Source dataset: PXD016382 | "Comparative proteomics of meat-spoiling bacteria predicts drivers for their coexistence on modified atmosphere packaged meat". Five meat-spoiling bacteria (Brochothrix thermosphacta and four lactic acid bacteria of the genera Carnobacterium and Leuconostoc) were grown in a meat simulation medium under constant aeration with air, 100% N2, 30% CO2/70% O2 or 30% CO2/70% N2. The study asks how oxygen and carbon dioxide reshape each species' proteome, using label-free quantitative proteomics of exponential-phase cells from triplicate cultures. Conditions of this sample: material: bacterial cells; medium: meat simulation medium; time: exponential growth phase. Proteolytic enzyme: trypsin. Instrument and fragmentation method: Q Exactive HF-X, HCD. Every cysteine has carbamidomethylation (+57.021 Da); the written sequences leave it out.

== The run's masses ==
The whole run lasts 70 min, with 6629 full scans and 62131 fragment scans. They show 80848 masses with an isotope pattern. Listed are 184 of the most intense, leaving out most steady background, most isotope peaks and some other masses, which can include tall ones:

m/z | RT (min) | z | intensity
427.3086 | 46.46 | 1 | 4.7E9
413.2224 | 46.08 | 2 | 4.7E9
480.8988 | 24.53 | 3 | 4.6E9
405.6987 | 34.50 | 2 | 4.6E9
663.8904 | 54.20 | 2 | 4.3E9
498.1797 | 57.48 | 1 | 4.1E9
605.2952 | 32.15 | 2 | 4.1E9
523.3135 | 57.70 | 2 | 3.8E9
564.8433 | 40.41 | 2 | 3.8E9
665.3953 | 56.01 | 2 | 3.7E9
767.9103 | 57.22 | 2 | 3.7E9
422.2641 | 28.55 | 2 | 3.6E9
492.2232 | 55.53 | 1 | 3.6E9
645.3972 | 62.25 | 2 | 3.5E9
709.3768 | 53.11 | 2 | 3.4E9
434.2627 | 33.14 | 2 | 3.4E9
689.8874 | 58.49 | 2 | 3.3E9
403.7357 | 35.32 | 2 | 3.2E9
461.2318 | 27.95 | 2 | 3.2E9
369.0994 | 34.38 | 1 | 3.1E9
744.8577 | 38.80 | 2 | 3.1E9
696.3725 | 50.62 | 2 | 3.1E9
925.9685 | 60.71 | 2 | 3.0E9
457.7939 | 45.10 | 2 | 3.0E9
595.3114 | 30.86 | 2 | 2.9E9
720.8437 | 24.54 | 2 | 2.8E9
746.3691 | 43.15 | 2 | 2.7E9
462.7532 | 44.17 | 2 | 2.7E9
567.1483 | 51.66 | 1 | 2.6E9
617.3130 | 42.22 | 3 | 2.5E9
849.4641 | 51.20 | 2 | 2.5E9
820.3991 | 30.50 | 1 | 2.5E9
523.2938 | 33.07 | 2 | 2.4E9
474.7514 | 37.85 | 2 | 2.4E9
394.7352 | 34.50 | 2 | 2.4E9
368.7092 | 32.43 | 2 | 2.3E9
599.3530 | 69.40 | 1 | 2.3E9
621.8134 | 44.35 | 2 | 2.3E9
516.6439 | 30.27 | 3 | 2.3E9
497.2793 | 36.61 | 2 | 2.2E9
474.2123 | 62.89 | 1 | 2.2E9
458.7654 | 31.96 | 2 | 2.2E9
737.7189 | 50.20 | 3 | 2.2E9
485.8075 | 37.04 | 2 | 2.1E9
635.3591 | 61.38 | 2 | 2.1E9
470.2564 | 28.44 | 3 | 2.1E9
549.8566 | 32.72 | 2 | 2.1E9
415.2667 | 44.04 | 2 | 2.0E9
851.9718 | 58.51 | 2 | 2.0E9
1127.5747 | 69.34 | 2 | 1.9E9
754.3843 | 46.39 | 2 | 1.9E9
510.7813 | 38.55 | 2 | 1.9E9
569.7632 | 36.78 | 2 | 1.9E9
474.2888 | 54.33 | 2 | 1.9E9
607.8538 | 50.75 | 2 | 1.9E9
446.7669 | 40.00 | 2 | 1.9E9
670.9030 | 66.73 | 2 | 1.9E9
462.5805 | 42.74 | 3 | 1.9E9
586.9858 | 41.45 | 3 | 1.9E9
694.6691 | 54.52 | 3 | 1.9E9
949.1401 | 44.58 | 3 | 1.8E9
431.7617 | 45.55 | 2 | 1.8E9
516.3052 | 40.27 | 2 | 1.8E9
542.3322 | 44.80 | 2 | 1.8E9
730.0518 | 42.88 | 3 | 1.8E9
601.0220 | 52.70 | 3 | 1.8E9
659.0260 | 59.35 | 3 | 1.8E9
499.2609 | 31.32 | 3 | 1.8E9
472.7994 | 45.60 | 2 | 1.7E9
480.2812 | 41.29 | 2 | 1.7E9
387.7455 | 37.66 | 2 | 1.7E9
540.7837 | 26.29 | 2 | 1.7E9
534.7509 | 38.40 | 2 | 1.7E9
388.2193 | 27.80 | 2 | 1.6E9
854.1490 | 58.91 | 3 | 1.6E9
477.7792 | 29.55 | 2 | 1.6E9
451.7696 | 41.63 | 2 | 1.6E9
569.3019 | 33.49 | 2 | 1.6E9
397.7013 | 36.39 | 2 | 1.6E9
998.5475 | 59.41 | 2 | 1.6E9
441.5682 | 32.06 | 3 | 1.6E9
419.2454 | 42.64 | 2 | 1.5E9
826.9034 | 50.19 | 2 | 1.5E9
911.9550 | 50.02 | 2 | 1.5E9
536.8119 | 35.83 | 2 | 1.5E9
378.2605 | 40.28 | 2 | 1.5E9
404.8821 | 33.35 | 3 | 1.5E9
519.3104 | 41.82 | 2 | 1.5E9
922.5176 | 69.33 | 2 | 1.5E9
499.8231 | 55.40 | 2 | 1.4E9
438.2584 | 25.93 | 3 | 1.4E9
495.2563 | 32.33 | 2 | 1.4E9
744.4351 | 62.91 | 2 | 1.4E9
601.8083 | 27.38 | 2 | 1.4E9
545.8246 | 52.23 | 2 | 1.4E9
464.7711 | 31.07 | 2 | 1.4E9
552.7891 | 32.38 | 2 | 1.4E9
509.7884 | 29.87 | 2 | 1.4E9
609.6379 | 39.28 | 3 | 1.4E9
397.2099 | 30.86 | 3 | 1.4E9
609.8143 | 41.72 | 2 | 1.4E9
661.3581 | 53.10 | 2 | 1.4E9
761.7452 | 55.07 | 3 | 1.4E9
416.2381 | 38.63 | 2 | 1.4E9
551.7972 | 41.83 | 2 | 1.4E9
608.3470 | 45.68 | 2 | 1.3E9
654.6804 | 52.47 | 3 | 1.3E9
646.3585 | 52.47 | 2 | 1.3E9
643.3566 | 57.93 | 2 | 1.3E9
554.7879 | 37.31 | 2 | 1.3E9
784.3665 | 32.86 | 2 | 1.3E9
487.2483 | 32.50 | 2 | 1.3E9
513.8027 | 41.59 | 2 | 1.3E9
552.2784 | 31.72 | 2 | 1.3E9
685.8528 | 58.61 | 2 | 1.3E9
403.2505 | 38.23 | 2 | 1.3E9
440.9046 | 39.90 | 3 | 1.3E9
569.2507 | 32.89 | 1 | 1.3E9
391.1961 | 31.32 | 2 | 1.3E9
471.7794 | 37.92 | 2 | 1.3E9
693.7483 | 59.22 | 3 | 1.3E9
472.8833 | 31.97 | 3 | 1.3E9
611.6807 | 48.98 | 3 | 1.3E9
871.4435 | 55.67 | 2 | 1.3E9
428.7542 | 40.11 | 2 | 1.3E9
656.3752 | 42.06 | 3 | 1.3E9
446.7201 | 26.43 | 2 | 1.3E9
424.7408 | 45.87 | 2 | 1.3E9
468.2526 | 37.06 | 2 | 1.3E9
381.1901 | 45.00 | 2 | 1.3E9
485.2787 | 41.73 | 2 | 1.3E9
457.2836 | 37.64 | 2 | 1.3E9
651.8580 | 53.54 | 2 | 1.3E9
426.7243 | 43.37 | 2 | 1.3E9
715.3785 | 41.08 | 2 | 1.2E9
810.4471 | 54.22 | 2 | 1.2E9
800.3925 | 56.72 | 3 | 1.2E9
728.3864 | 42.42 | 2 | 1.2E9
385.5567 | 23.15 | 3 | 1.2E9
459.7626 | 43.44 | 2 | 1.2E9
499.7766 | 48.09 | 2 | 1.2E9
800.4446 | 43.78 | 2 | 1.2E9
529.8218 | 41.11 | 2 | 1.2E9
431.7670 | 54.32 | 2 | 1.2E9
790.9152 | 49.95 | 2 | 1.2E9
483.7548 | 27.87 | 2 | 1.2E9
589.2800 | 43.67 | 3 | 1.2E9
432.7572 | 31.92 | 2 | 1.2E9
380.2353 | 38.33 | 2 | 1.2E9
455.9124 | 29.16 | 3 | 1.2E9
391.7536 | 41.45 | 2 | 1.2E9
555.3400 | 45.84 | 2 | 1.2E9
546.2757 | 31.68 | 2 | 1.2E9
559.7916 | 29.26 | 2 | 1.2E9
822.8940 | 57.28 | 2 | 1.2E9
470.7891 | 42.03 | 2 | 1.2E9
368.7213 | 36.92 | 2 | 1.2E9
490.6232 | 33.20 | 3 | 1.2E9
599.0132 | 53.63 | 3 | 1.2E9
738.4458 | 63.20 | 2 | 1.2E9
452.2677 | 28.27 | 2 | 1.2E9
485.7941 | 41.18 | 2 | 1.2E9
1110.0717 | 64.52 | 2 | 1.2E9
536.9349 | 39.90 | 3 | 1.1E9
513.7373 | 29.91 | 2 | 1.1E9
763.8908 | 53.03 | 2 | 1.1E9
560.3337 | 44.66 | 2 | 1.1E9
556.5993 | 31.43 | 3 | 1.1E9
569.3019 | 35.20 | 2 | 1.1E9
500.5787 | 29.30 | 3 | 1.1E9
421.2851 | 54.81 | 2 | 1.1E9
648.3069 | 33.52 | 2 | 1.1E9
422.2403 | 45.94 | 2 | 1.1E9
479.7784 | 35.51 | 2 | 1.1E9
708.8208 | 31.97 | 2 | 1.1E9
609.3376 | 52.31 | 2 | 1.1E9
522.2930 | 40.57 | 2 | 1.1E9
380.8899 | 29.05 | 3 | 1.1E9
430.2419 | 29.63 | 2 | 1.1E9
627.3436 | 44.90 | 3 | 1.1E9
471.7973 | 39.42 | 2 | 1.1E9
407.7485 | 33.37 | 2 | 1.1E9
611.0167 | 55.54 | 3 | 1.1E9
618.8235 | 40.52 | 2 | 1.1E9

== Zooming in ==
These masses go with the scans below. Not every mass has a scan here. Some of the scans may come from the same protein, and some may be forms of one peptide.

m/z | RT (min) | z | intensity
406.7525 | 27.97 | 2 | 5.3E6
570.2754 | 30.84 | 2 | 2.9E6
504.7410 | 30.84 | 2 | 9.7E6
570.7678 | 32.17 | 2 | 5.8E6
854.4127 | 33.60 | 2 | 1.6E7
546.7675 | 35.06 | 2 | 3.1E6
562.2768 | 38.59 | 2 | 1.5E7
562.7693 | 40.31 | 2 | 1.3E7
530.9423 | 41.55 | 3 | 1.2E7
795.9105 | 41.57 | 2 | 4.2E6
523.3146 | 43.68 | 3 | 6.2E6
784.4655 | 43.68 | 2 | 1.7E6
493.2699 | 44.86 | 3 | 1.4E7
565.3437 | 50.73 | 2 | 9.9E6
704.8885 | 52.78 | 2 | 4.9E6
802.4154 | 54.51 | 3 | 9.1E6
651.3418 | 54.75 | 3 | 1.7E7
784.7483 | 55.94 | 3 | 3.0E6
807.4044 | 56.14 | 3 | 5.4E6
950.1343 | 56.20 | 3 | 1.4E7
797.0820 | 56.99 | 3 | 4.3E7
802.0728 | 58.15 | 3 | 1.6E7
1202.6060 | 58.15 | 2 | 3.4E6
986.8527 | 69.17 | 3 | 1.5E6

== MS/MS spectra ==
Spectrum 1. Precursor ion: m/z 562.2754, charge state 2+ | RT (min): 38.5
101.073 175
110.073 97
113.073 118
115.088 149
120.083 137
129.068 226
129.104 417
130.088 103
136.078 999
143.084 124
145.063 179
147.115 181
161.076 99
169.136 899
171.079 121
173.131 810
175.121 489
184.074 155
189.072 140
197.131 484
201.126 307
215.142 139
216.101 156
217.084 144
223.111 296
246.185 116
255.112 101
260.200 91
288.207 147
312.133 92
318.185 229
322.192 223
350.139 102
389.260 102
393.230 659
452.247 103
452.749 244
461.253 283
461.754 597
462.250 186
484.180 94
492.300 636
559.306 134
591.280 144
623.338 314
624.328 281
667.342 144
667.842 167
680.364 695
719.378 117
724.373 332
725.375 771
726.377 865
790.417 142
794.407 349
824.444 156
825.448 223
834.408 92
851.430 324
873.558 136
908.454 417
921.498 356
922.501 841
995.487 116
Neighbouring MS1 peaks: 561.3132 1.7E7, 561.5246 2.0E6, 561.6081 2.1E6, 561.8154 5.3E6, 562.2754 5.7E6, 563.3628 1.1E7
Fragment ions: 101.073 a2; 120.083 F immonium; 129.068 b2; 175.121 y1; 216.101 b3; 255.112 b4-H2O; 312.133 b5-H2O; 318.185 VAF internal; 322.192 y2; 393.230 y3; 484.180 b7-NH3; 492.300 y4; 623.338 y5; 680.364 y6; 794.407 y7; 834.408 y8-NH3; 851.430 y8; 908.454 y9; 995.487 y10
Peptide call: AGSGGNGMVAFR, high
Protein: GTPase Obg (obgE, A0AAW9JWZ7)
Probably co-isolated: EGYSEIDVAKETADR (3+), giving 350.139 b3; 591.280 y5; 719.378 y6; 790.417 y7

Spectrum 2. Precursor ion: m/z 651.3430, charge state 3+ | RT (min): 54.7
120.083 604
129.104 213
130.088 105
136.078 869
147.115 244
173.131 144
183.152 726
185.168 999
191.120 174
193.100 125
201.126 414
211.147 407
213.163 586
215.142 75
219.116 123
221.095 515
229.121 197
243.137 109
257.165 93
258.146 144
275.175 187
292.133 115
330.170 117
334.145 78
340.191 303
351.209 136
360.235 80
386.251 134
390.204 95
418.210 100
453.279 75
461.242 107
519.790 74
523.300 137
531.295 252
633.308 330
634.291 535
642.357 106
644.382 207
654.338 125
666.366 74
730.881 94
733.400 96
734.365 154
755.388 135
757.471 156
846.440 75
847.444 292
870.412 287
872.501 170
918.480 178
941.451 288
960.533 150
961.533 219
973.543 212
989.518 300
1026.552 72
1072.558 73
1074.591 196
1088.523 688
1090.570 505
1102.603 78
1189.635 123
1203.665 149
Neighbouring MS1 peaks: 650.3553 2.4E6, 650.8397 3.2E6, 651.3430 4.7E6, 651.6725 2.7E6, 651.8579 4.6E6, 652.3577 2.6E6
Fragment ions: 129.104 y1-H2O; 130.088 y1-NH3; 136.078 Y immonium; 147.115 y1; 193.100 a2; 201.126 y2-NH3; 221.095 b2; 292.133 b3; 633.308 y5; 666.366 y13²⁺; 730.881 y14²⁺; 847.444 y7; 918.480 y8; 989.518 y9; 1102.603 y10; 1189.635 y11
Peptide call: YGASLEAASIAALTHDYAK, fairly high
Protein: bis(5'-nucleosyl)-tetraphosphatase (symmetrical) (yqeK, A0AAW9K8J5)
Probably co-isolated: DLTTDLIINER (2+), giving 229.121 b2; 330.170 b3; 418.210 y3; 531.295 y4; 644.382 y5; 757.471 y6; 872.501 y7; 973.543 y8; 1074.591 y9

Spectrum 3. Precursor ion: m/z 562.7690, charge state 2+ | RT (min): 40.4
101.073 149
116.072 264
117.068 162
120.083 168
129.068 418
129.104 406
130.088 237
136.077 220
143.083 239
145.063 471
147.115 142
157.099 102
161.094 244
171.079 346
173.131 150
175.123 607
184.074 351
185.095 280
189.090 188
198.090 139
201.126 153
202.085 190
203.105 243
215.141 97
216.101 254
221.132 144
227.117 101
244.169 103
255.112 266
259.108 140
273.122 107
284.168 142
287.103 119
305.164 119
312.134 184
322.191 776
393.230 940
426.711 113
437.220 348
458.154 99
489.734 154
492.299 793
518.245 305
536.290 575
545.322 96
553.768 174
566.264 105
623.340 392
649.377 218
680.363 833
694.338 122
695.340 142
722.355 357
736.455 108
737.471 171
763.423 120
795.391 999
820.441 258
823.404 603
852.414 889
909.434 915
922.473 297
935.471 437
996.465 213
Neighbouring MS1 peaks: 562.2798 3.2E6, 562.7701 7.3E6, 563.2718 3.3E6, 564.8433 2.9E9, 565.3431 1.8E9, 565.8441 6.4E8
Relative to scan 1, this peptide measures about 0.99 Da heavier. Recurring here: scan 1's b2, b3, y1, y2, y3, y4, y5 and y6. Moved by the same mass: that scan's y7 to 795.391, y8 to 852.414, y9 to 909.434, y10 to 996.465.
Fragment ions: 101.073 a2; 117.068 GS-CO internal; 120.083 F immonium; 129.068 b2; 145.063 GS internal; 175.123 y1; 184.074 GSG-H2O internal; 198.090 b3-H2O; 202.085 GSG internal; 216.101 b3; 255.112 b4-H2O; 259.108 GSGG internal; 273.122 b4; 287.103 GGN(+0.98)G internal; 305.164 y2-NH3; 312.134 b5-H2O; 322.191 y2; 393.230 y3; 426.711 y8²⁺; 489.734 y10-H2O²⁺; 492.299 y4; 518.245 y11-H2O²⁺; 553.768 p-H2O²⁺; 623.340 y5; 680.363 y6; 795.391 y7; 852.414 y8; 909.434 y9; 996.465 y10
Peptide call: AGSGGN(+0.98)GMVAFR, high
Protein: GTPase Obg (obgE, A0AAW9JWZ7)

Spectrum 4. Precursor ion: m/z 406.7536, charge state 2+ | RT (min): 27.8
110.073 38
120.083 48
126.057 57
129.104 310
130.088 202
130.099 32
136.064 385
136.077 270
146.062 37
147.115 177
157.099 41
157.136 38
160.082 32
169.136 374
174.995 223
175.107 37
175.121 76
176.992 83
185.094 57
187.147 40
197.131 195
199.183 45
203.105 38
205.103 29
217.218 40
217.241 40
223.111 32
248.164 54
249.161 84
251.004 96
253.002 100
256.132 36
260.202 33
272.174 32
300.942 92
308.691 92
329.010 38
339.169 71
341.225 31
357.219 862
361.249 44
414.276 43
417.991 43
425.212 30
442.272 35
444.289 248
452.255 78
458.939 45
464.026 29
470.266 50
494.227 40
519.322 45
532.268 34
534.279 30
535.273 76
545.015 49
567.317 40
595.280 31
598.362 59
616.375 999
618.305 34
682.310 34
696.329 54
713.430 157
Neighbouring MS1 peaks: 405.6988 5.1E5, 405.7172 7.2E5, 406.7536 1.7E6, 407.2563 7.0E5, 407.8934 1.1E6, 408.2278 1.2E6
Fragment ions: 129.104 y1-H2O; 130.088 y1-NH3; 147.115 y1; 169.136 a2; 185.094 TT-H2O internal; 197.131 b2; 203.105 TT internal; 256.132 PGT internal; 260.202 y2; 308.691 y6²⁺; 357.219 y7²⁺; 361.249 y3; 444.289 y4-H2O; 452.255 b5; 470.266 PGTTI internal; 519.322 y5; 567.317 PPGTTI internal; 598.362 y6-H2O; 616.375 y6; 713.430 y7
Peptide call: VPPGTTIK, high
Protein: GTPase Obg (obgE, A0AAW9JWZ7)

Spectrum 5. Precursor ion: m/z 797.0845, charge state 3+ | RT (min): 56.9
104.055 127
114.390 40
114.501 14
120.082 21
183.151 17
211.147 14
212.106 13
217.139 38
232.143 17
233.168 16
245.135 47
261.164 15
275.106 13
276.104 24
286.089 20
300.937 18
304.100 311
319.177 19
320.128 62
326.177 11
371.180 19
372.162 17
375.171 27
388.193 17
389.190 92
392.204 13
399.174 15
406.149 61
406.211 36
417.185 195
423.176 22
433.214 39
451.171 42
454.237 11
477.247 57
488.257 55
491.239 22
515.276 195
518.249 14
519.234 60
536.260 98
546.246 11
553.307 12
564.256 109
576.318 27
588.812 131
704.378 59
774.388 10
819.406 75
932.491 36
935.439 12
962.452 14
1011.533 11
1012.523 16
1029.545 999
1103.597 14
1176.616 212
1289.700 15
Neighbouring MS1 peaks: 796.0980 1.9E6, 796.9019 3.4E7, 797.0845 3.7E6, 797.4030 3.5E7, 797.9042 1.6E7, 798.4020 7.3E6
Fragment ions: 104.055 M immonium; 120.082 F immonium; 232.143 y2; 774.388 y7; 962.452 y9; 1103.597 b10
Peptide call: IGAYHFTTLVPNLGMVQAEDGR, low
Protein: GTPase Obg (obgE, A0AAW9JWZ7), if the peptide is right

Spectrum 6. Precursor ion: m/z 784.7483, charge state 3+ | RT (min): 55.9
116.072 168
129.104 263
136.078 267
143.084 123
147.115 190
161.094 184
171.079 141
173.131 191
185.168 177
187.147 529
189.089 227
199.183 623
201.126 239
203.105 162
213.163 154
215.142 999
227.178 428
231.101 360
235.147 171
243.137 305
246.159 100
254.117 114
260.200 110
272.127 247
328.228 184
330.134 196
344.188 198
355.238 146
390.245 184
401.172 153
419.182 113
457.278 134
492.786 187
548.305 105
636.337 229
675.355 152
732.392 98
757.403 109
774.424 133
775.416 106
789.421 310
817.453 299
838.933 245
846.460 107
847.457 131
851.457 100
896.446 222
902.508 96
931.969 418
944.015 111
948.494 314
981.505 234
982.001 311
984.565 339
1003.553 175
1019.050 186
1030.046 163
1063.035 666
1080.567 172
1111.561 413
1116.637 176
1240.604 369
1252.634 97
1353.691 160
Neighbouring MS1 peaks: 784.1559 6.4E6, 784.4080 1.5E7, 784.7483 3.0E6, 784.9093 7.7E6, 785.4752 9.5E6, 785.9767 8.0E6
Fragment ions: 136.078 Y immonium; 199.183 a2; 227.178 b2; 246.159 y2; 254.117 AEA-H2O internal; 272.127 AEA internal; 390.245 b3; 636.337 y12²⁺; 757.403 y14²⁺; 838.933 y15²⁺; 846.460 y8; 847.457 y8 isotope; 896.446 y16²⁺; 931.969 y17²⁺; 981.505 y18²⁺; 982.001 y18²⁺ isotope; 1063.035 y19²⁺; 1080.567 b9
Peptide call: IIYVADYIEPGRDFPGVAEAR via the M+1 peak, fairly high
Protein: bis(5'-nucleosyl)-tetraphosphatase (symmetrical) (yqeK, A0AAW9K8J5)

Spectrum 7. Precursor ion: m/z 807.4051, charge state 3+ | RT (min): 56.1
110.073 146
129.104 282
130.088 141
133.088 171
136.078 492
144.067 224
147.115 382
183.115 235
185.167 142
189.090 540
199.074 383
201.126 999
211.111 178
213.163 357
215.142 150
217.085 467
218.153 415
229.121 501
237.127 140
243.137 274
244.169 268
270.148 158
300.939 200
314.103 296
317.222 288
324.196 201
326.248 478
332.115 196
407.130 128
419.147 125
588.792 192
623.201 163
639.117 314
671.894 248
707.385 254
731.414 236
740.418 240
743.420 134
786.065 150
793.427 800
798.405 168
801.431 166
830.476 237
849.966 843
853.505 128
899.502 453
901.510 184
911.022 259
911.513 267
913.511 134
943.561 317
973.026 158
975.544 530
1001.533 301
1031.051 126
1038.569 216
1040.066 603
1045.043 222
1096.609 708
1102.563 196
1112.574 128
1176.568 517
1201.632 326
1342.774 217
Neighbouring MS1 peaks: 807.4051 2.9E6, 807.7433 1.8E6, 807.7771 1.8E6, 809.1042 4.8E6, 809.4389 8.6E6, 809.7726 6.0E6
Fragment ions: 110.073 H immonium; 129.104 y1-H2O; 130.088 y1-NH3; 136.078 Y immonium; 147.115 y1; 185.167 VL-CO internal; 189.090 a2; 199.074 b2-H2O; 201.126 y2-NH3; 213.163 VL internal; 215.142 EL-CO internal; 217.085 b2; 218.153 y2; 229.121 DL internal; 243.137 EL internal; 314.103 b3-H2O; 317.222 y3; 332.115 b3; 407.130 DSGM(+15.99) internal; 419.147 b4; 623.201 b6; 786.065 p-CH4SO³⁺; 793.427 y14²⁺; 849.966 y15²⁺; 899.502 y16²⁺; 901.510 y8; 973.026 y17²⁺; 1001.533 y18²⁺; 1038.569 y9; 1045.043 y19²⁺; 1102.563 y20²⁺; 1201.632 y10
Peptide call: DTDSGM(+15.99)VLGDLVYHDQELVVAK, high
Protein: GTPase Obg (obgE, A0AAW9JWZ7)

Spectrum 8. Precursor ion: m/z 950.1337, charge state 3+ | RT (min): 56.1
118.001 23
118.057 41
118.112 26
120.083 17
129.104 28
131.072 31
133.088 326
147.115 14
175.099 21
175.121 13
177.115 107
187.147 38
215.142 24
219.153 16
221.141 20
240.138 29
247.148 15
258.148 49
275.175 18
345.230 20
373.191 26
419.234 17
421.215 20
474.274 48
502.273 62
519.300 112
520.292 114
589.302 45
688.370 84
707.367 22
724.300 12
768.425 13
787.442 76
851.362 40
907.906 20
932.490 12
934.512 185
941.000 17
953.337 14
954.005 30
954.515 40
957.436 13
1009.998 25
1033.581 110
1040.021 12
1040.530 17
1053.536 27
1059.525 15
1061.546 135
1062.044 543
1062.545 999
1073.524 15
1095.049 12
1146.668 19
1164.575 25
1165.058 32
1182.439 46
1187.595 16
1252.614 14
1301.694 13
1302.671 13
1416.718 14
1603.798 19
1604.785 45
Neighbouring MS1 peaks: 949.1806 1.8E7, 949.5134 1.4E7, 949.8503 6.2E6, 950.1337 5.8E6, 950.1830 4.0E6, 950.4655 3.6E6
Fragment ions: 120.083 F immonium; 175.121 y1; 240.138 b2-H2O; 258.148 b2; 345.230 y3; 421.215 b3; 474.274 y4; 502.273 b4-H2O; 589.302 y5; 688.370 y6; 787.442 y7; 851.362 b19²⁺; 907.906 b20²⁺; 934.512 y8; 957.436 b21²⁺; 1033.581 y9; 1146.668 y10; 1301.694 y12-NH3
Peptide call: EKYVPDGGPAGGDGGDGGDIVFVVDEGLR via the M+1 peak, fairly high
Protein: GTPase Obg (obgE, A0AAW9JWZ7)

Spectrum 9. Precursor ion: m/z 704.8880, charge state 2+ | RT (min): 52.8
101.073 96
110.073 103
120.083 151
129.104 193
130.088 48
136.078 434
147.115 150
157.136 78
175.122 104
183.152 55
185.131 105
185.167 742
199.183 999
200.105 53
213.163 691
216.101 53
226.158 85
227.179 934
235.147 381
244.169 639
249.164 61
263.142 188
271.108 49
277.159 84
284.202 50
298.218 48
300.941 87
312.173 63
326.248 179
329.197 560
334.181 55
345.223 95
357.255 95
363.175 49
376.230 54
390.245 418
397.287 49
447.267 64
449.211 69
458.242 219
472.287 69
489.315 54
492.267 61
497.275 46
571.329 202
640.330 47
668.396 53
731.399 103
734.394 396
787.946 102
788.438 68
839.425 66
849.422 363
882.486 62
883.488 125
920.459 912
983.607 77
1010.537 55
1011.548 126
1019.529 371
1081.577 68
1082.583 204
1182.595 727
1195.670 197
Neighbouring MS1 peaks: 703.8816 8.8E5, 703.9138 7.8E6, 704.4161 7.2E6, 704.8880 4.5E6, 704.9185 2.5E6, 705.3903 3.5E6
Fragment ions: 136.078 Y immonium; 175.122 y1; 199.183 a2; 227.179 b2; 235.147 YV-CO internal; 249.164 IY-CO internal; 263.142 YV internal; 277.159 IY internal; 312.173 y3-NH3; 329.197 y3; 334.181 YVA internal; 376.230 IYV internal; 390.245 b3; 447.267 IYVA internal; 449.211 YVAD internal; 458.242 y4; 489.315 b4; 571.329 y5; 734.394 y6; 849.422 y7; 920.459 y8; 1019.529 y9; 1182.595 y10
Peptide call: IIYVADYIEPGR, high
Protein: bis(5'-nucleosyl)-tetraphosphatase (symmetrical) (yqeK, A0AAW9K8J5)

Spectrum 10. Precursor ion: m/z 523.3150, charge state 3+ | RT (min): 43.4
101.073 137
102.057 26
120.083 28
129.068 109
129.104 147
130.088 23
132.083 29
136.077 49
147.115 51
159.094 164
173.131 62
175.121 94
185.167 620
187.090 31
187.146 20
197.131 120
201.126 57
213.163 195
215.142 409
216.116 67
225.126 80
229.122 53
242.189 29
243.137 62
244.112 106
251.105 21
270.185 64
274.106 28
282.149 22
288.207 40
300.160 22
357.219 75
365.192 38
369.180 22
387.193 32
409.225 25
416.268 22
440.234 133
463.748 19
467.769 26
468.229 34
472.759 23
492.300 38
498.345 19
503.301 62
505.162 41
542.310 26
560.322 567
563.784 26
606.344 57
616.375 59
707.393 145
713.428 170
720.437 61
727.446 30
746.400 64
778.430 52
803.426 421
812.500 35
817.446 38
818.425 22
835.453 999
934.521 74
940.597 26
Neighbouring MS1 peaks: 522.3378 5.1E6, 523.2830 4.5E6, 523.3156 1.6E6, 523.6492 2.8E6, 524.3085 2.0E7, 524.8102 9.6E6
Against scan 4, this peptide measures about 755.43 Da heavier. Shared peaks include scan 4's y1, y6, y7 and y7²⁺.
Fragment ions: 101.073 a2; 129.068 b2; 129.104 y1-H2O; 130.088 y1-NH3; 147.115 y1; 242.189 y2-H2O; 357.219 y7²⁺; 616.375 y6; 713.428 y7; 720.437 y14²⁺; 812.500 y8; 940.597 y9
Peptide call: GAGDTIIKVPPGTTIK, fairly high
Protein: GTPase Obg (obgE, A0AAW9JWZ7)
Probably co-isolated: LVGATNGFIR (2+), giving 175.121 y1; 213.163 b2; 270.185 b3; 288.207 y2; 492.300 y4; 606.344 y5; 707.393 y6; 778.430 y7; 835.453 y8; 934.521 y9

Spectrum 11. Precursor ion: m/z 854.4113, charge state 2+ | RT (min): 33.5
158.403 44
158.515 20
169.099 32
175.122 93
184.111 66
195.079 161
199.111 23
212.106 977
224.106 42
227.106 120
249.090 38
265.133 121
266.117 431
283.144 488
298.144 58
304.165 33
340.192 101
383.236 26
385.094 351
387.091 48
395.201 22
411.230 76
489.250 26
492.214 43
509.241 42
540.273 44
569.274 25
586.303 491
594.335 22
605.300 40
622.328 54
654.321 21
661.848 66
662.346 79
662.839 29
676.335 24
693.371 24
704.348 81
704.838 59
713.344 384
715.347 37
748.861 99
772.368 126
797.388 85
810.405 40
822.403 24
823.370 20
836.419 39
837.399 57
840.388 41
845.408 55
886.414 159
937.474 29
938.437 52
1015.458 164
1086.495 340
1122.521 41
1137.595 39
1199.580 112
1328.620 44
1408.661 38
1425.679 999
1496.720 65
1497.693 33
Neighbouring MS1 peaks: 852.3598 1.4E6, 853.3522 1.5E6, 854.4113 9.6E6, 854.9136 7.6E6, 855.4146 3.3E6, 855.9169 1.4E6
Fragment ions: 169.099 PA internal; 175.122 y1; 184.111 a2; 195.079 b2-NH3; 199.111 PE-CO internal; 212.106 b2; 227.106 PE internal; 265.133 b3-H2O; 266.117 b3-NH3; 283.144 b3; 298.144 APE internal; 304.165 y2; 340.192 PEI internal; 395.201 PAPE internal; 411.230 APEI internal; 489.250 y4; 492.214 b5-NH3; 509.241 b5; 540.273 PEIAE internal; 569.274 y5-NH3; 586.303 y5; 594.335 a6; 605.300 b6-NH3; 622.328 b6; 654.321 PEIAEN internal; 676.335 b7-NH3; 693.371 b7; 713.344 y13²⁺; 715.347 y6; 748.861 y14²⁺; 772.368 y7; 797.388 y15²⁺; 822.403 b8; 845.408 p-H2O²⁺; 886.414 y8; 1015.458 y9; 1086.495 y10; 1122.521 b11; 1199.580 y11; 1328.620 y12; 1408.661 y13-NH3; 1425.679 y13; 1496.720 y14
Peptide call: NPAPEIAENGEPGQER, high
Protein: GTPase Obg (obgE, A0AAW9JWZ7)

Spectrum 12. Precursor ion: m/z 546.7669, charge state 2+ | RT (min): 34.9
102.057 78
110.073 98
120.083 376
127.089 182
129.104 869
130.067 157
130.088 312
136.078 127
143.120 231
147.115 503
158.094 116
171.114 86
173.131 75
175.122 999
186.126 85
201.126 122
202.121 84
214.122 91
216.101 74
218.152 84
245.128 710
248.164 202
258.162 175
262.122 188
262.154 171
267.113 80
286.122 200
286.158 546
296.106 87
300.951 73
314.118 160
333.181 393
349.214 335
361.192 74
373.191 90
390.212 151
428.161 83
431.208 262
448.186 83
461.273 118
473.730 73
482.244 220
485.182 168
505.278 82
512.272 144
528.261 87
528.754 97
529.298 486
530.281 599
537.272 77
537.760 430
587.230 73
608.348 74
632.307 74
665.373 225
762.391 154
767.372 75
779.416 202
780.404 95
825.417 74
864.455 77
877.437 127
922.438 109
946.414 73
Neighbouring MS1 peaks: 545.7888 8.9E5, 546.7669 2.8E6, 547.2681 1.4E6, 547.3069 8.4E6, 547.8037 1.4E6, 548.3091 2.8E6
Fragment ions: -
Peptide call: unknown

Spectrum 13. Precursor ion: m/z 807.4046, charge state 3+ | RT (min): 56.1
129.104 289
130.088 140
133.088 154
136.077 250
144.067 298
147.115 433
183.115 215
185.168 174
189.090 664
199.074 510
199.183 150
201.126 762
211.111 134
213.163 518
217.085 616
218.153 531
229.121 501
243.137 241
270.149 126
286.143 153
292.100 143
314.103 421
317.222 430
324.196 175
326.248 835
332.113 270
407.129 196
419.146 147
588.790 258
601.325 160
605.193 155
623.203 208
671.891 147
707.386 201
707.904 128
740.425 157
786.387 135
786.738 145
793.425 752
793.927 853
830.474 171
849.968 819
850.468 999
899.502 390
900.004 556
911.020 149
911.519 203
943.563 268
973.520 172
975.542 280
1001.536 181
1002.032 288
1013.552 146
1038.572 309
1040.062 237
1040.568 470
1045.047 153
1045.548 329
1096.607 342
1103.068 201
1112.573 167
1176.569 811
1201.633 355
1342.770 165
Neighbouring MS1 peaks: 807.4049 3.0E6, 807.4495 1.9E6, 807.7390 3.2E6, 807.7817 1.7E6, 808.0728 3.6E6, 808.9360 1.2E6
The same precursor as scan 7 and at about the same time. The peaks in common include that scan's y3, y9, y10, y14²⁺, y15²⁺, y16²⁺, y18²⁺ and y19²⁺.
Fragment ions: 129.104 y1-H2O; 130.088 y1-NH3; 136.077 Y immonium; 147.115 y1; 185.168 VL-CO internal; 189.090 a2; 199.074 b2-H2O; 201.126 y2-NH3; 213.163 VL internal; 217.085 b2; 218.153 y2; 229.121 DL internal; 243.137 EL internal; 286.143 LGD internal; 292.100 SGM(+15.99) internal; 314.103 b3-H2O; 317.222 y3; 332.113 b3; 407.129 DSGM(+15.99) internal; 419.146 b4; 601.325 y10²⁺; 605.193 b6-H2O; 623.203 b6; 793.425 y14²⁺; 793.927 y14²⁺ isotope; 849.968 y15²⁺; 850.468 y15²⁺ isotope; 899.502 y16²⁺; 900.004 y16²⁺ isotope; 1001.536 y18²⁺; 1002.032 y18²⁺ isotope; 1038.572 y9; 1045.047 y19²⁺; 1045.548 y19²⁺ isotope; 1201.633 y10
Peptide call: DTDSGM(+15.99)VLGDLVYHDQELVVAK, high
Protein: GTPase Obg (obgE, A0AAW9JWZ7)

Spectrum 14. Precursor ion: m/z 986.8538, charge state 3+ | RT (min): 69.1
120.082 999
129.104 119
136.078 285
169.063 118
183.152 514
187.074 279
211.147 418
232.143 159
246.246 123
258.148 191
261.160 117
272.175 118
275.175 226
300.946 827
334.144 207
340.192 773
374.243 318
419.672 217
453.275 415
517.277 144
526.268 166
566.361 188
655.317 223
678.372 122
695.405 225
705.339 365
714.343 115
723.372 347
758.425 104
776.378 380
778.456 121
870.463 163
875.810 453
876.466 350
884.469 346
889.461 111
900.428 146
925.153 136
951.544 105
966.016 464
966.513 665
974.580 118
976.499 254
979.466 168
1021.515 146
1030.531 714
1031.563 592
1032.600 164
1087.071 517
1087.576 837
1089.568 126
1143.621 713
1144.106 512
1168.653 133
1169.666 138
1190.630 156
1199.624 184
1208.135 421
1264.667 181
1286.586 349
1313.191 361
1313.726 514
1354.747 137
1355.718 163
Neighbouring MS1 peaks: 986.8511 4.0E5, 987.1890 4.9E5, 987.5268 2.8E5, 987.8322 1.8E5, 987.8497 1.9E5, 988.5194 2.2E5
Fragment ions: 120.082 F immonium; 129.104 y1-H2O; 136.078 Y immonium; 169.063 b2-H2O; 187.074 b2; 258.148 y2-NH3; 275.175 y2; 334.144 b3; 340.192 PLE internal; 374.243 y3; 453.275 PLEL internal; 526.268 b5-H2O; 566.361 PLELL internal; 655.317 b6-H2O; 695.405 PLELLE internal; 778.456 y7; 875.810 y23³⁺; 884.469 y16²⁺; 966.016 y17²⁺; 966.513 y17²⁺ isotope; 974.580 y9; 1021.515 y18-H2O²⁺; 1030.531 y18²⁺; 1087.071 y19²⁺; 1087.576 y19²⁺ isotope; 1143.621 y20²⁺; 1168.653 y11; 1169.666 y11 isotope; 1199.624 y21-NH3²⁺; 1208.135 y21²⁺; 1264.667 y22²⁺; 1313.191 y23²⁺; 1354.747 y12
Peptide call: EGFPLELLEYGNEIWHGPVGAYLVQK, high
Protein: bis(5'-nucleosyl)-tetraphosphatase (symmetrical) (yqeK, A0AAW9K8J5)

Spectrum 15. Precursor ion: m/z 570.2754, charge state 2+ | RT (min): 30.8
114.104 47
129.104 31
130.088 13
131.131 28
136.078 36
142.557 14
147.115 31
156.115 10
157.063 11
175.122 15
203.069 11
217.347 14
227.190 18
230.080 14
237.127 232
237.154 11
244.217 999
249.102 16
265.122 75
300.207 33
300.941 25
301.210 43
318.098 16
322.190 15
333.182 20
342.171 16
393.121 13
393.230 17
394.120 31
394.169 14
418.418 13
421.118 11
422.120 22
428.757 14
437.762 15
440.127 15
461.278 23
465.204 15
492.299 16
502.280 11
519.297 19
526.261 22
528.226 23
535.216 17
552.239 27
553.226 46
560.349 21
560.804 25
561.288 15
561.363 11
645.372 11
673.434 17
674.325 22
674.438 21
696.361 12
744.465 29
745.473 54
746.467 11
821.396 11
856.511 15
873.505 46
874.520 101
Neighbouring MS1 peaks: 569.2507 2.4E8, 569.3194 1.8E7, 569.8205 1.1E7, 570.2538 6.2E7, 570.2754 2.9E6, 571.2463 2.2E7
Relative to scan 1, this peptide measures about 16.00 Da heavier. Shared peaks include that scan's y1, y2, y3 and y4. Shifted by that mass: scan 1's y6 to 696.361.
Fragment ions: 175.122 y1; 322.190 y2; 393.230 y3; 492.299 y4; 696.361 y6
Peptide call: AGSGGNGM(+15.99)VAFR, fairly high
Protein: GTPase Obg (obgE, A0AAW9JWZ7)

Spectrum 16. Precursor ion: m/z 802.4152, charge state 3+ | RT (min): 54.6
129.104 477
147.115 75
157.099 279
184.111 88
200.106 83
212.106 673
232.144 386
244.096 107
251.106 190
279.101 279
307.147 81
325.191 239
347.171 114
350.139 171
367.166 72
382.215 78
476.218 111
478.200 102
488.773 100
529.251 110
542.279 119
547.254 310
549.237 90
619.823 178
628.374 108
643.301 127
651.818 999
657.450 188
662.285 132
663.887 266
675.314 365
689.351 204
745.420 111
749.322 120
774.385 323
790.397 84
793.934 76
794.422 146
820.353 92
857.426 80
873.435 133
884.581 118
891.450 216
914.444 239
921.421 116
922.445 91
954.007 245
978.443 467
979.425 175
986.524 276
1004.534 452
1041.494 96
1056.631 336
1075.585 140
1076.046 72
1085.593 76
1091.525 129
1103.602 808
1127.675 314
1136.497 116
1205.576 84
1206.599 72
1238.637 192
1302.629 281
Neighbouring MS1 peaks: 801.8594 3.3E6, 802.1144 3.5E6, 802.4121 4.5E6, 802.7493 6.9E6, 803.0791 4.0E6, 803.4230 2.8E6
Fragment ions: 184.111 PN-CO internal; 200.106 QA internal; 212.106 PN internal; 232.144 y2; 325.191 PNL internal; 347.171 y3; 382.215 PNLG internal; 476.218 y4; 529.251 PNLGM(+15.99) internal; 542.279 b5; 547.254 y5; 643.301 y12-NH3²⁺; 651.818 y12²⁺; 675.314 y6; 689.351 b6; 774.385 y7; 790.397 b7; 857.426 y8-CH4SO; 873.435 b8-H2O; 891.450 b8; 914.444 y9-CH4SO; 921.421 y8; 978.443 y9; 986.524 b9-H2O; 1004.534 b9; 1085.593 b10-H2O; 1091.525 y10; 1103.602 b10; 1205.576 y11; 1302.629 y12
Peptide call: IGAYHFTTLVPNLGM(+15.99)VQAEDGR, high
Protein: GTPase Obg (obgE, A0AAW9JWZ7)

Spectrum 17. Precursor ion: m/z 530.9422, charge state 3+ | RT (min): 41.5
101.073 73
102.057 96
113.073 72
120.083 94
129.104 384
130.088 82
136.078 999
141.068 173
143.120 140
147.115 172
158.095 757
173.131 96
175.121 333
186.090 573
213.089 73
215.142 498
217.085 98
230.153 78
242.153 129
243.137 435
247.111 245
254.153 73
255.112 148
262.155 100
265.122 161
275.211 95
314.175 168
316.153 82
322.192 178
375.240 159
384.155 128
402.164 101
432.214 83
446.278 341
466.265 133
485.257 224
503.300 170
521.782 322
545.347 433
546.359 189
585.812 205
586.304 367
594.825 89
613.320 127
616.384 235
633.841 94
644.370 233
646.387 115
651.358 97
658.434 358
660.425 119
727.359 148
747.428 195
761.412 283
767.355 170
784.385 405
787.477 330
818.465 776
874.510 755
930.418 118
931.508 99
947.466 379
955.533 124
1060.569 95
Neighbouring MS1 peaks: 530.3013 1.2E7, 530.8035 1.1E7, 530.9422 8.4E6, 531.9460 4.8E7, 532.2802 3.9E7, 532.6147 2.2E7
Fragment ions: 101.073 Q immonium; 120.083 F immonium; 136.078 Y immonium; 158.095 y1-NH3; 175.121 y1; 230.153 b2; 314.175 b6-NH3²⁺; 316.153 SDI internal; 322.192 y2; 432.214 b4; 485.257 y3; 613.320 y4; 644.370 b6; 727.359 y5; 767.355 y6-NH3; 784.385 y6; 930.418 y7-NH3
Peptide call: TKSDIVYGNQYFR, high
Protein: bis(5'-nucleosyl)-tetraphosphatase (symmetrical) (yqeK, A0AAW9K8J5)
Probably co-isolated: NASEIVALSR (2+), giving 186.090 b2; 262.155 y2; 375.240 y3; 446.278 y4; 545.347 y5; 658.434 y6; 787.477 y7; 874.510 y8

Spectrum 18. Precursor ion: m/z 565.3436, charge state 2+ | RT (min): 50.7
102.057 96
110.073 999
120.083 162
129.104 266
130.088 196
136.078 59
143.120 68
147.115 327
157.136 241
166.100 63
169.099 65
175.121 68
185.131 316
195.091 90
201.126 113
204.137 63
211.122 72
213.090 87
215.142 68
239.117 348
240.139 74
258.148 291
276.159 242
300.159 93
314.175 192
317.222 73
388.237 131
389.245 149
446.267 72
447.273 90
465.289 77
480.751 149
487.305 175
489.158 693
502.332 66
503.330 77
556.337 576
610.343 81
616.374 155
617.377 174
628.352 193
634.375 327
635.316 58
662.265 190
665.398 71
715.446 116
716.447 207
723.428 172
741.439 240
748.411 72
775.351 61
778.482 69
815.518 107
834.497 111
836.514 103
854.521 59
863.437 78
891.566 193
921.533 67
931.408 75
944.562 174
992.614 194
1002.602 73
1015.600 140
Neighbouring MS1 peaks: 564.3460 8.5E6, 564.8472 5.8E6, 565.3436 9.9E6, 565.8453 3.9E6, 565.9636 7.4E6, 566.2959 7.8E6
Fragment ions: 102.057 E immonium; 110.073 H immonium; 129.104 y1-H2O; 130.088 y1-NH3; 136.078 Y immonium; 147.115 y1; 211.122 a2; 215.142 TL internal; 239.117 b2; 258.148 y2-H2O; 276.159 y2; 389.245 y3; 447.273 b4-H2O; 465.289 b4; 502.332 y4; 503.330 LLYL internal; 556.337 p-H2O²⁺; 610.343 b5-H2O; 628.352 b5; 665.398 y5; 723.428 b6-H2O; 741.439 b6; 778.482 y6; 836.514 b7-H2O; 854.521 b7; 891.566 y7; 992.614 y8
Peptide call: HTLLYLIEK, high
Protein: bis(5'-nucleosyl)-tetraphosphatase (symmetrical) (yqeK, A0AAW9K8J5)
Probably co-isolated: M(+15.99)RDENLSSLFVVNR (3+), giving 175.121 y1; 388.237 y3; 487.305 y4; 634.375 y5; 662.265 b5; 775.351 b6; 834.497 y7; 921.533 y8

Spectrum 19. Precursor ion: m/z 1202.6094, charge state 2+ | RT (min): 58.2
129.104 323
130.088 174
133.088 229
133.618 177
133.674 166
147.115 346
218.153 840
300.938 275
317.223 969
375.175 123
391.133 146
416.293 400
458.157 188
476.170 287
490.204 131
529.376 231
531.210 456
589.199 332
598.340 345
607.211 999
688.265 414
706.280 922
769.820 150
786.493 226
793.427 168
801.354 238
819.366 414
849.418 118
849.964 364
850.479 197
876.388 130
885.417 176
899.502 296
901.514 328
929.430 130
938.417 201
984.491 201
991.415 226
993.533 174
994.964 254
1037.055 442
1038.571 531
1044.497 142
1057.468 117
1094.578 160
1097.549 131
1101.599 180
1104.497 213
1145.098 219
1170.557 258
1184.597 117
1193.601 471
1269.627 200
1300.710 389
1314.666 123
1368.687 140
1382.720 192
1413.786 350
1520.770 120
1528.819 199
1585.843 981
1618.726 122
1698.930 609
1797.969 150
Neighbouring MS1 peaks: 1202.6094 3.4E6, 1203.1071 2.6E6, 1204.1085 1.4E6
Against scan 13, the neutral mass is about 15.99 Da lighter. The peaks in common include that scan's y1, y2, y3, y9, y14²⁺, y15²⁺ and y16²⁺. Moved by the same mass, divided by the ion's charge: that scan's b6 to 607.211, y18²⁺ to 993.533, y19²⁺ to 1037.055.
Fragment ions: 129.104 y1-H2O; 130.088 y1-NH3; 147.115 y1; 218.153 y2; 317.223 y3; 375.175 SGMV internal; 391.133 DSGM internal; 416.293 y4; 458.157 b5-H2O; 476.170 b5; 529.376 y5; 589.199 b6-H2O; 607.211 b6; 688.265 b7-H2O; 706.280 b7; 793.427 y14²⁺; 801.354 b8-H2O; 819.366 b8; 849.964 y15²⁺; 876.388 b9; 899.502 y16²⁺; 901.514 y8; 938.417 b17²⁺; 991.415 b10; 993.533 y18²⁺; 994.964 b18²⁺; 1037.055 y19²⁺; 1038.571 y9; 1044.497 b19²⁺; 1104.497 b11; 1145.098 y21²⁺; 1184.597 y10-NH3; 1193.601 p-H2O²⁺; 1300.710 y11; 1413.786 y12; 1528.819 y13; 1585.843 y14; 1618.726 b15; 1698.930 y15
Peptide call: DTDSGMVLGDLVYHDQELVVAK, high
Protein: GTPase Obg (obgE, A0AAW9JWZ7)

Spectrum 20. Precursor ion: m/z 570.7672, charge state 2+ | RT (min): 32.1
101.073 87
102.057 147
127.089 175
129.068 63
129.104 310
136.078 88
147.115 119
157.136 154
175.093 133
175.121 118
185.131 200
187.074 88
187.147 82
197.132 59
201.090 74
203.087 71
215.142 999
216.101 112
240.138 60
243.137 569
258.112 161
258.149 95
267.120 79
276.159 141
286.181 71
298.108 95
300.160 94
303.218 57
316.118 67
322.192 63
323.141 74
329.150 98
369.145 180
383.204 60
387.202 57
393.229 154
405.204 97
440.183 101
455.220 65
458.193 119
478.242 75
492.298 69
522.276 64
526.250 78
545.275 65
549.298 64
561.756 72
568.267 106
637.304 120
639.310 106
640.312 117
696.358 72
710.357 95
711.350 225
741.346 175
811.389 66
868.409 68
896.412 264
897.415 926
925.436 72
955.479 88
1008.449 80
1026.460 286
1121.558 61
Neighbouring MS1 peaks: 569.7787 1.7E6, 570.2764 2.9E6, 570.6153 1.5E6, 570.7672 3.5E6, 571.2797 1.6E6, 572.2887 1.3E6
Compared with scan 15, this peptide measures about 0.98 Da heavier. Recurring here: scan 15's y1, y2, y3, y4 and y6.
Fragment ions: 101.073 a2; 129.068 b2; 175.121 y1; 216.101 b3; 322.192 y2; 393.229 y3; 492.298 y4; 526.250 y11-H2O²⁺; 561.756 p-H2O²⁺; 696.358 y6; 811.389 y7; 868.409 y8; 925.436 y9
Peptide call: AGSGGN(+0.98)GM(+15.99)VAFR, fairly high
Protein: GTPase Obg (obgE, A0AAW9JWZ7)

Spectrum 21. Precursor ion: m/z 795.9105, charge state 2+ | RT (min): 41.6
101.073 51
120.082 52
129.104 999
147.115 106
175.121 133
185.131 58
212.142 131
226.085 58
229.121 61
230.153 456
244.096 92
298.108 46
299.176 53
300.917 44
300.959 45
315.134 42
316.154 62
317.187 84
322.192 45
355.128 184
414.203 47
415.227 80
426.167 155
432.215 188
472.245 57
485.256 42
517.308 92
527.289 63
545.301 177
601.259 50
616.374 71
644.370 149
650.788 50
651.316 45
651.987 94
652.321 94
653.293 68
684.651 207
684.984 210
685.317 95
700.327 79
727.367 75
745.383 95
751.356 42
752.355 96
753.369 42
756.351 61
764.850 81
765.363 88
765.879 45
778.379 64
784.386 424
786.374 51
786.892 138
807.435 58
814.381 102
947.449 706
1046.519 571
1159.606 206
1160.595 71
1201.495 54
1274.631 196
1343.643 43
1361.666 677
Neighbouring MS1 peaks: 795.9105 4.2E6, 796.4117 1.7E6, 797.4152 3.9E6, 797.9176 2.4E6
Same neutral mass as scan 17, in a different charge state and at about the same time. Shared peaks include that scan's b2, b4, b6, y1, y2, y3, y5 and y6.
Fragment ions: 101.073 Q immonium; 120.082 F immonium; 175.121 y1; 212.142 b2-H2O; 229.121 DI internal; 230.153 b2; 299.176 b3-H2O; 316.154 SDI internal; 317.187 b3; 322.192 y2; 414.203 b4-H2O; 415.227 SDIV internal; 432.215 b4; 485.256 y3; 517.308 a5; 527.289 b5-H2O; 545.301 b5; 616.374 a6; 644.370 b6; 727.367 y5; 745.383 y12²⁺; 784.386 y6; 807.435 b7; 947.449 y7; 1046.519 y8; 1159.606 y9; 1274.631 y10; 1343.643 y11-H2O; 1361.666 y11
Peptide call: TKSDIVYGNQYFR, high
Protein: bis(5'-nucleosyl)-tetraphosphatase (symmetrical) (yqeK, A0AAW9K8J5)

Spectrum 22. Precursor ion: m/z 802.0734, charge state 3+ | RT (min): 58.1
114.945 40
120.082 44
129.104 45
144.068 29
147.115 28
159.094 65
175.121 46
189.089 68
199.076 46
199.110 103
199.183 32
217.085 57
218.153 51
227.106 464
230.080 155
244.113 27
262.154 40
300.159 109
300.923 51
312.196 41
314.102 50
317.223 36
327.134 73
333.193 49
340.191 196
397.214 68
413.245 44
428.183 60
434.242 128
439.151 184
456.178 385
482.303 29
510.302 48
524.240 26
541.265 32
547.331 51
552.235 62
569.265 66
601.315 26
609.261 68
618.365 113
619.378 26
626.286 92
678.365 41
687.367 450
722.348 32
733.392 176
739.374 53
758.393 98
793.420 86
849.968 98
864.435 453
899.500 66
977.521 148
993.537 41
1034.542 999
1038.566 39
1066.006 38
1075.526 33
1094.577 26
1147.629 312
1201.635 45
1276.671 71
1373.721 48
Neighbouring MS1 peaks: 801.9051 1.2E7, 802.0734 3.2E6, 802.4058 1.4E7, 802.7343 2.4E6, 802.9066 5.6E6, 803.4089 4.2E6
The same neutral mass as scan 19, at another charge and at about the same time. The peaks in common include scan 19's y1, y2, y3, y9, y14²⁺, y15²⁺, y16²⁺ and y18²⁺.
Fragment ions: 129.104 y1-H2O; 147.115 y1; 189.089 a2; 199.076 b2-H2O; 217.085 b2; 218.153 y2; 314.102 b3-H2O; 317.223 y3; 601.315 y10²⁺; 793.420 y14²⁺; 849.968 y15²⁺; 899.500 y16²⁺; 993.537 y18²⁺; 1038.566 y9; 1094.577 y20²⁺; 1201.635 y10
Peptide call: DTDSGMVLGDLVYHDQELVVAK, fairly high
Protein: GTPase Obg (obgE, A0AAW9JWZ7)
Probably co-isolated: DNPEIGIMDAITASR (2+), giving 175.121 y1; 230.080 b2; 262.154 y2; 327.134 b3; 333.193 y3; 434.242 y4; 456.178 b4; 547.331 y5; 569.265 b5; 618.365 y6; 626.286 b6; 733.392 y7; 739.374 b7; 864.435 y8; 977.521 y9; 1034.542 y10; 1147.629 y11; 1276.671 y12; 1373.721 y13

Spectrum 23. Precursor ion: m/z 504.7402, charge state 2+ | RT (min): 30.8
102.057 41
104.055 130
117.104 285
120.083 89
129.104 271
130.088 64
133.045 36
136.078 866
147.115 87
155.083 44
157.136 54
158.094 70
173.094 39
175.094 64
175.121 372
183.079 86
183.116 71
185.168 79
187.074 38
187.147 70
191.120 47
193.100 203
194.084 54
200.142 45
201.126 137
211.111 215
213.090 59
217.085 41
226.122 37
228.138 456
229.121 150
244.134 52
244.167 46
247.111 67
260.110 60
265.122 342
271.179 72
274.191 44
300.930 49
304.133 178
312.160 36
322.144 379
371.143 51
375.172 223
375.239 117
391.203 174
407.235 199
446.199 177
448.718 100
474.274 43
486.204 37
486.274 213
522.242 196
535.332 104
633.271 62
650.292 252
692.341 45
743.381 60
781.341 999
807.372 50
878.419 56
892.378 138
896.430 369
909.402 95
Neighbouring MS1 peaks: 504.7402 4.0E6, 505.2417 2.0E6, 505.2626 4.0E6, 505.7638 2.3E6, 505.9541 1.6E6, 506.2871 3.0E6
Fragment ions: 102.057 E immonium; 104.055 M immonium; 158.094 y1-NH3; 175.121 y1; 200.142 a2; 211.111 b2-NH3; 228.138 b2; 391.203 y3; 446.199 y7-H2O²⁺; 522.242 y4; 633.271 y5-NH3; 650.292 y5; 781.341 y6; 892.378 y7-NH3; 909.402 y7
Peptide call: VQMQMSER, fairly high
Protein: bis(5'-nucleosyl)-tetraphosphatase (symmetrical) (yqeK, A0AAW9K8J5)

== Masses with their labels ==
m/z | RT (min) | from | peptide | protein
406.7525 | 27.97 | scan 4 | VPPGTTIK | obgE
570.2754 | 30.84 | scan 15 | AGSGGNGM(+15.99)VAFR | obgE
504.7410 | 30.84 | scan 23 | VQMQMSER | yqeK
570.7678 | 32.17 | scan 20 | AGSGGN(+0.98)GM(+15.99)VAFR | obgE
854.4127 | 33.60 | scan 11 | NPAPEIAENGEPGQER | obgE
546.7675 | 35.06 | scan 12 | not assigned | -
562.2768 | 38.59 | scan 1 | AGSGGNGMVAFR | obgE
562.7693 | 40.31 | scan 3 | AGSGGN(+0.98)GMVAFR | obgE
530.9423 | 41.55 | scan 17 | TKSDIVYGNQYFR | yqeK
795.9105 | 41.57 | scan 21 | TKSDIVYGNQYFR | yqeK
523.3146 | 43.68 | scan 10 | GAGDTIIKVPPGTTIK | obgE
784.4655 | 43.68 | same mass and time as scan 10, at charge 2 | GAGDTIIKVPPGTTIK | obgE
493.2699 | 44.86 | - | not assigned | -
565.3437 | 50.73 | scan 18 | HTLLYLIEK | yqeK
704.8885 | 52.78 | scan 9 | IIYVADYIEPGR | yqeK
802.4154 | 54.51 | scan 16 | IGAYHFTTLVPNLGM(+15.99)VQAEDGR | obgE
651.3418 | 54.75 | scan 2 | YGASLEAASIAALTHDYAK | yqeK
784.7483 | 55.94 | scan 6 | IIYVADYIEPGRDFPGVAEAR via the M+1 peak | yqeK
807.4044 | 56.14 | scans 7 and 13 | DTDSGM(+15.99)VLGDLVYHDQELVVAK | obgE
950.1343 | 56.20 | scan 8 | EKYVPDGGPAGGDGGDGGDIVFVVDEGLR via the M+1 peak | obgE
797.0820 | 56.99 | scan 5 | IGAYHFTTLVPNLGMVQAEDGR (uncertain) | obgE, if the peptide is right
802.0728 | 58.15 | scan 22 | DTDSGMVLGDLVYHDQELVVAK | obgE
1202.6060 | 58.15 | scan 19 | DTDSGMVLGDLVYHDQELVVAK | obgE
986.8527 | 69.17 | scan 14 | EGFPLELLEYGNEIWHGPVGAYLVQK | yqeK

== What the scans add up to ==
- Scans 1, 3, 4, 7, 8, 10, 11, 13, 15, 16, 19, 20 and 22: 7 peptides of GTPase Obg (obgE, A0AAW9JWZ7). These scans cover residues 12-23, 25-53, 81-118, 134-149 and 185-206 of its 435 residues. Scan 5 may belong here too.
- Scans 2, 6, 9, 14, 17, 18, 21 and 23: 7 peptides of bis(5'-nucleosyl)-tetraphosphatase (symmetrical) (yqeK, A0AAW9K8J5). These scans cover residues 2-14, 24-31, 50-68, 82-107, 136-156 and 173-181 of its 200 residues.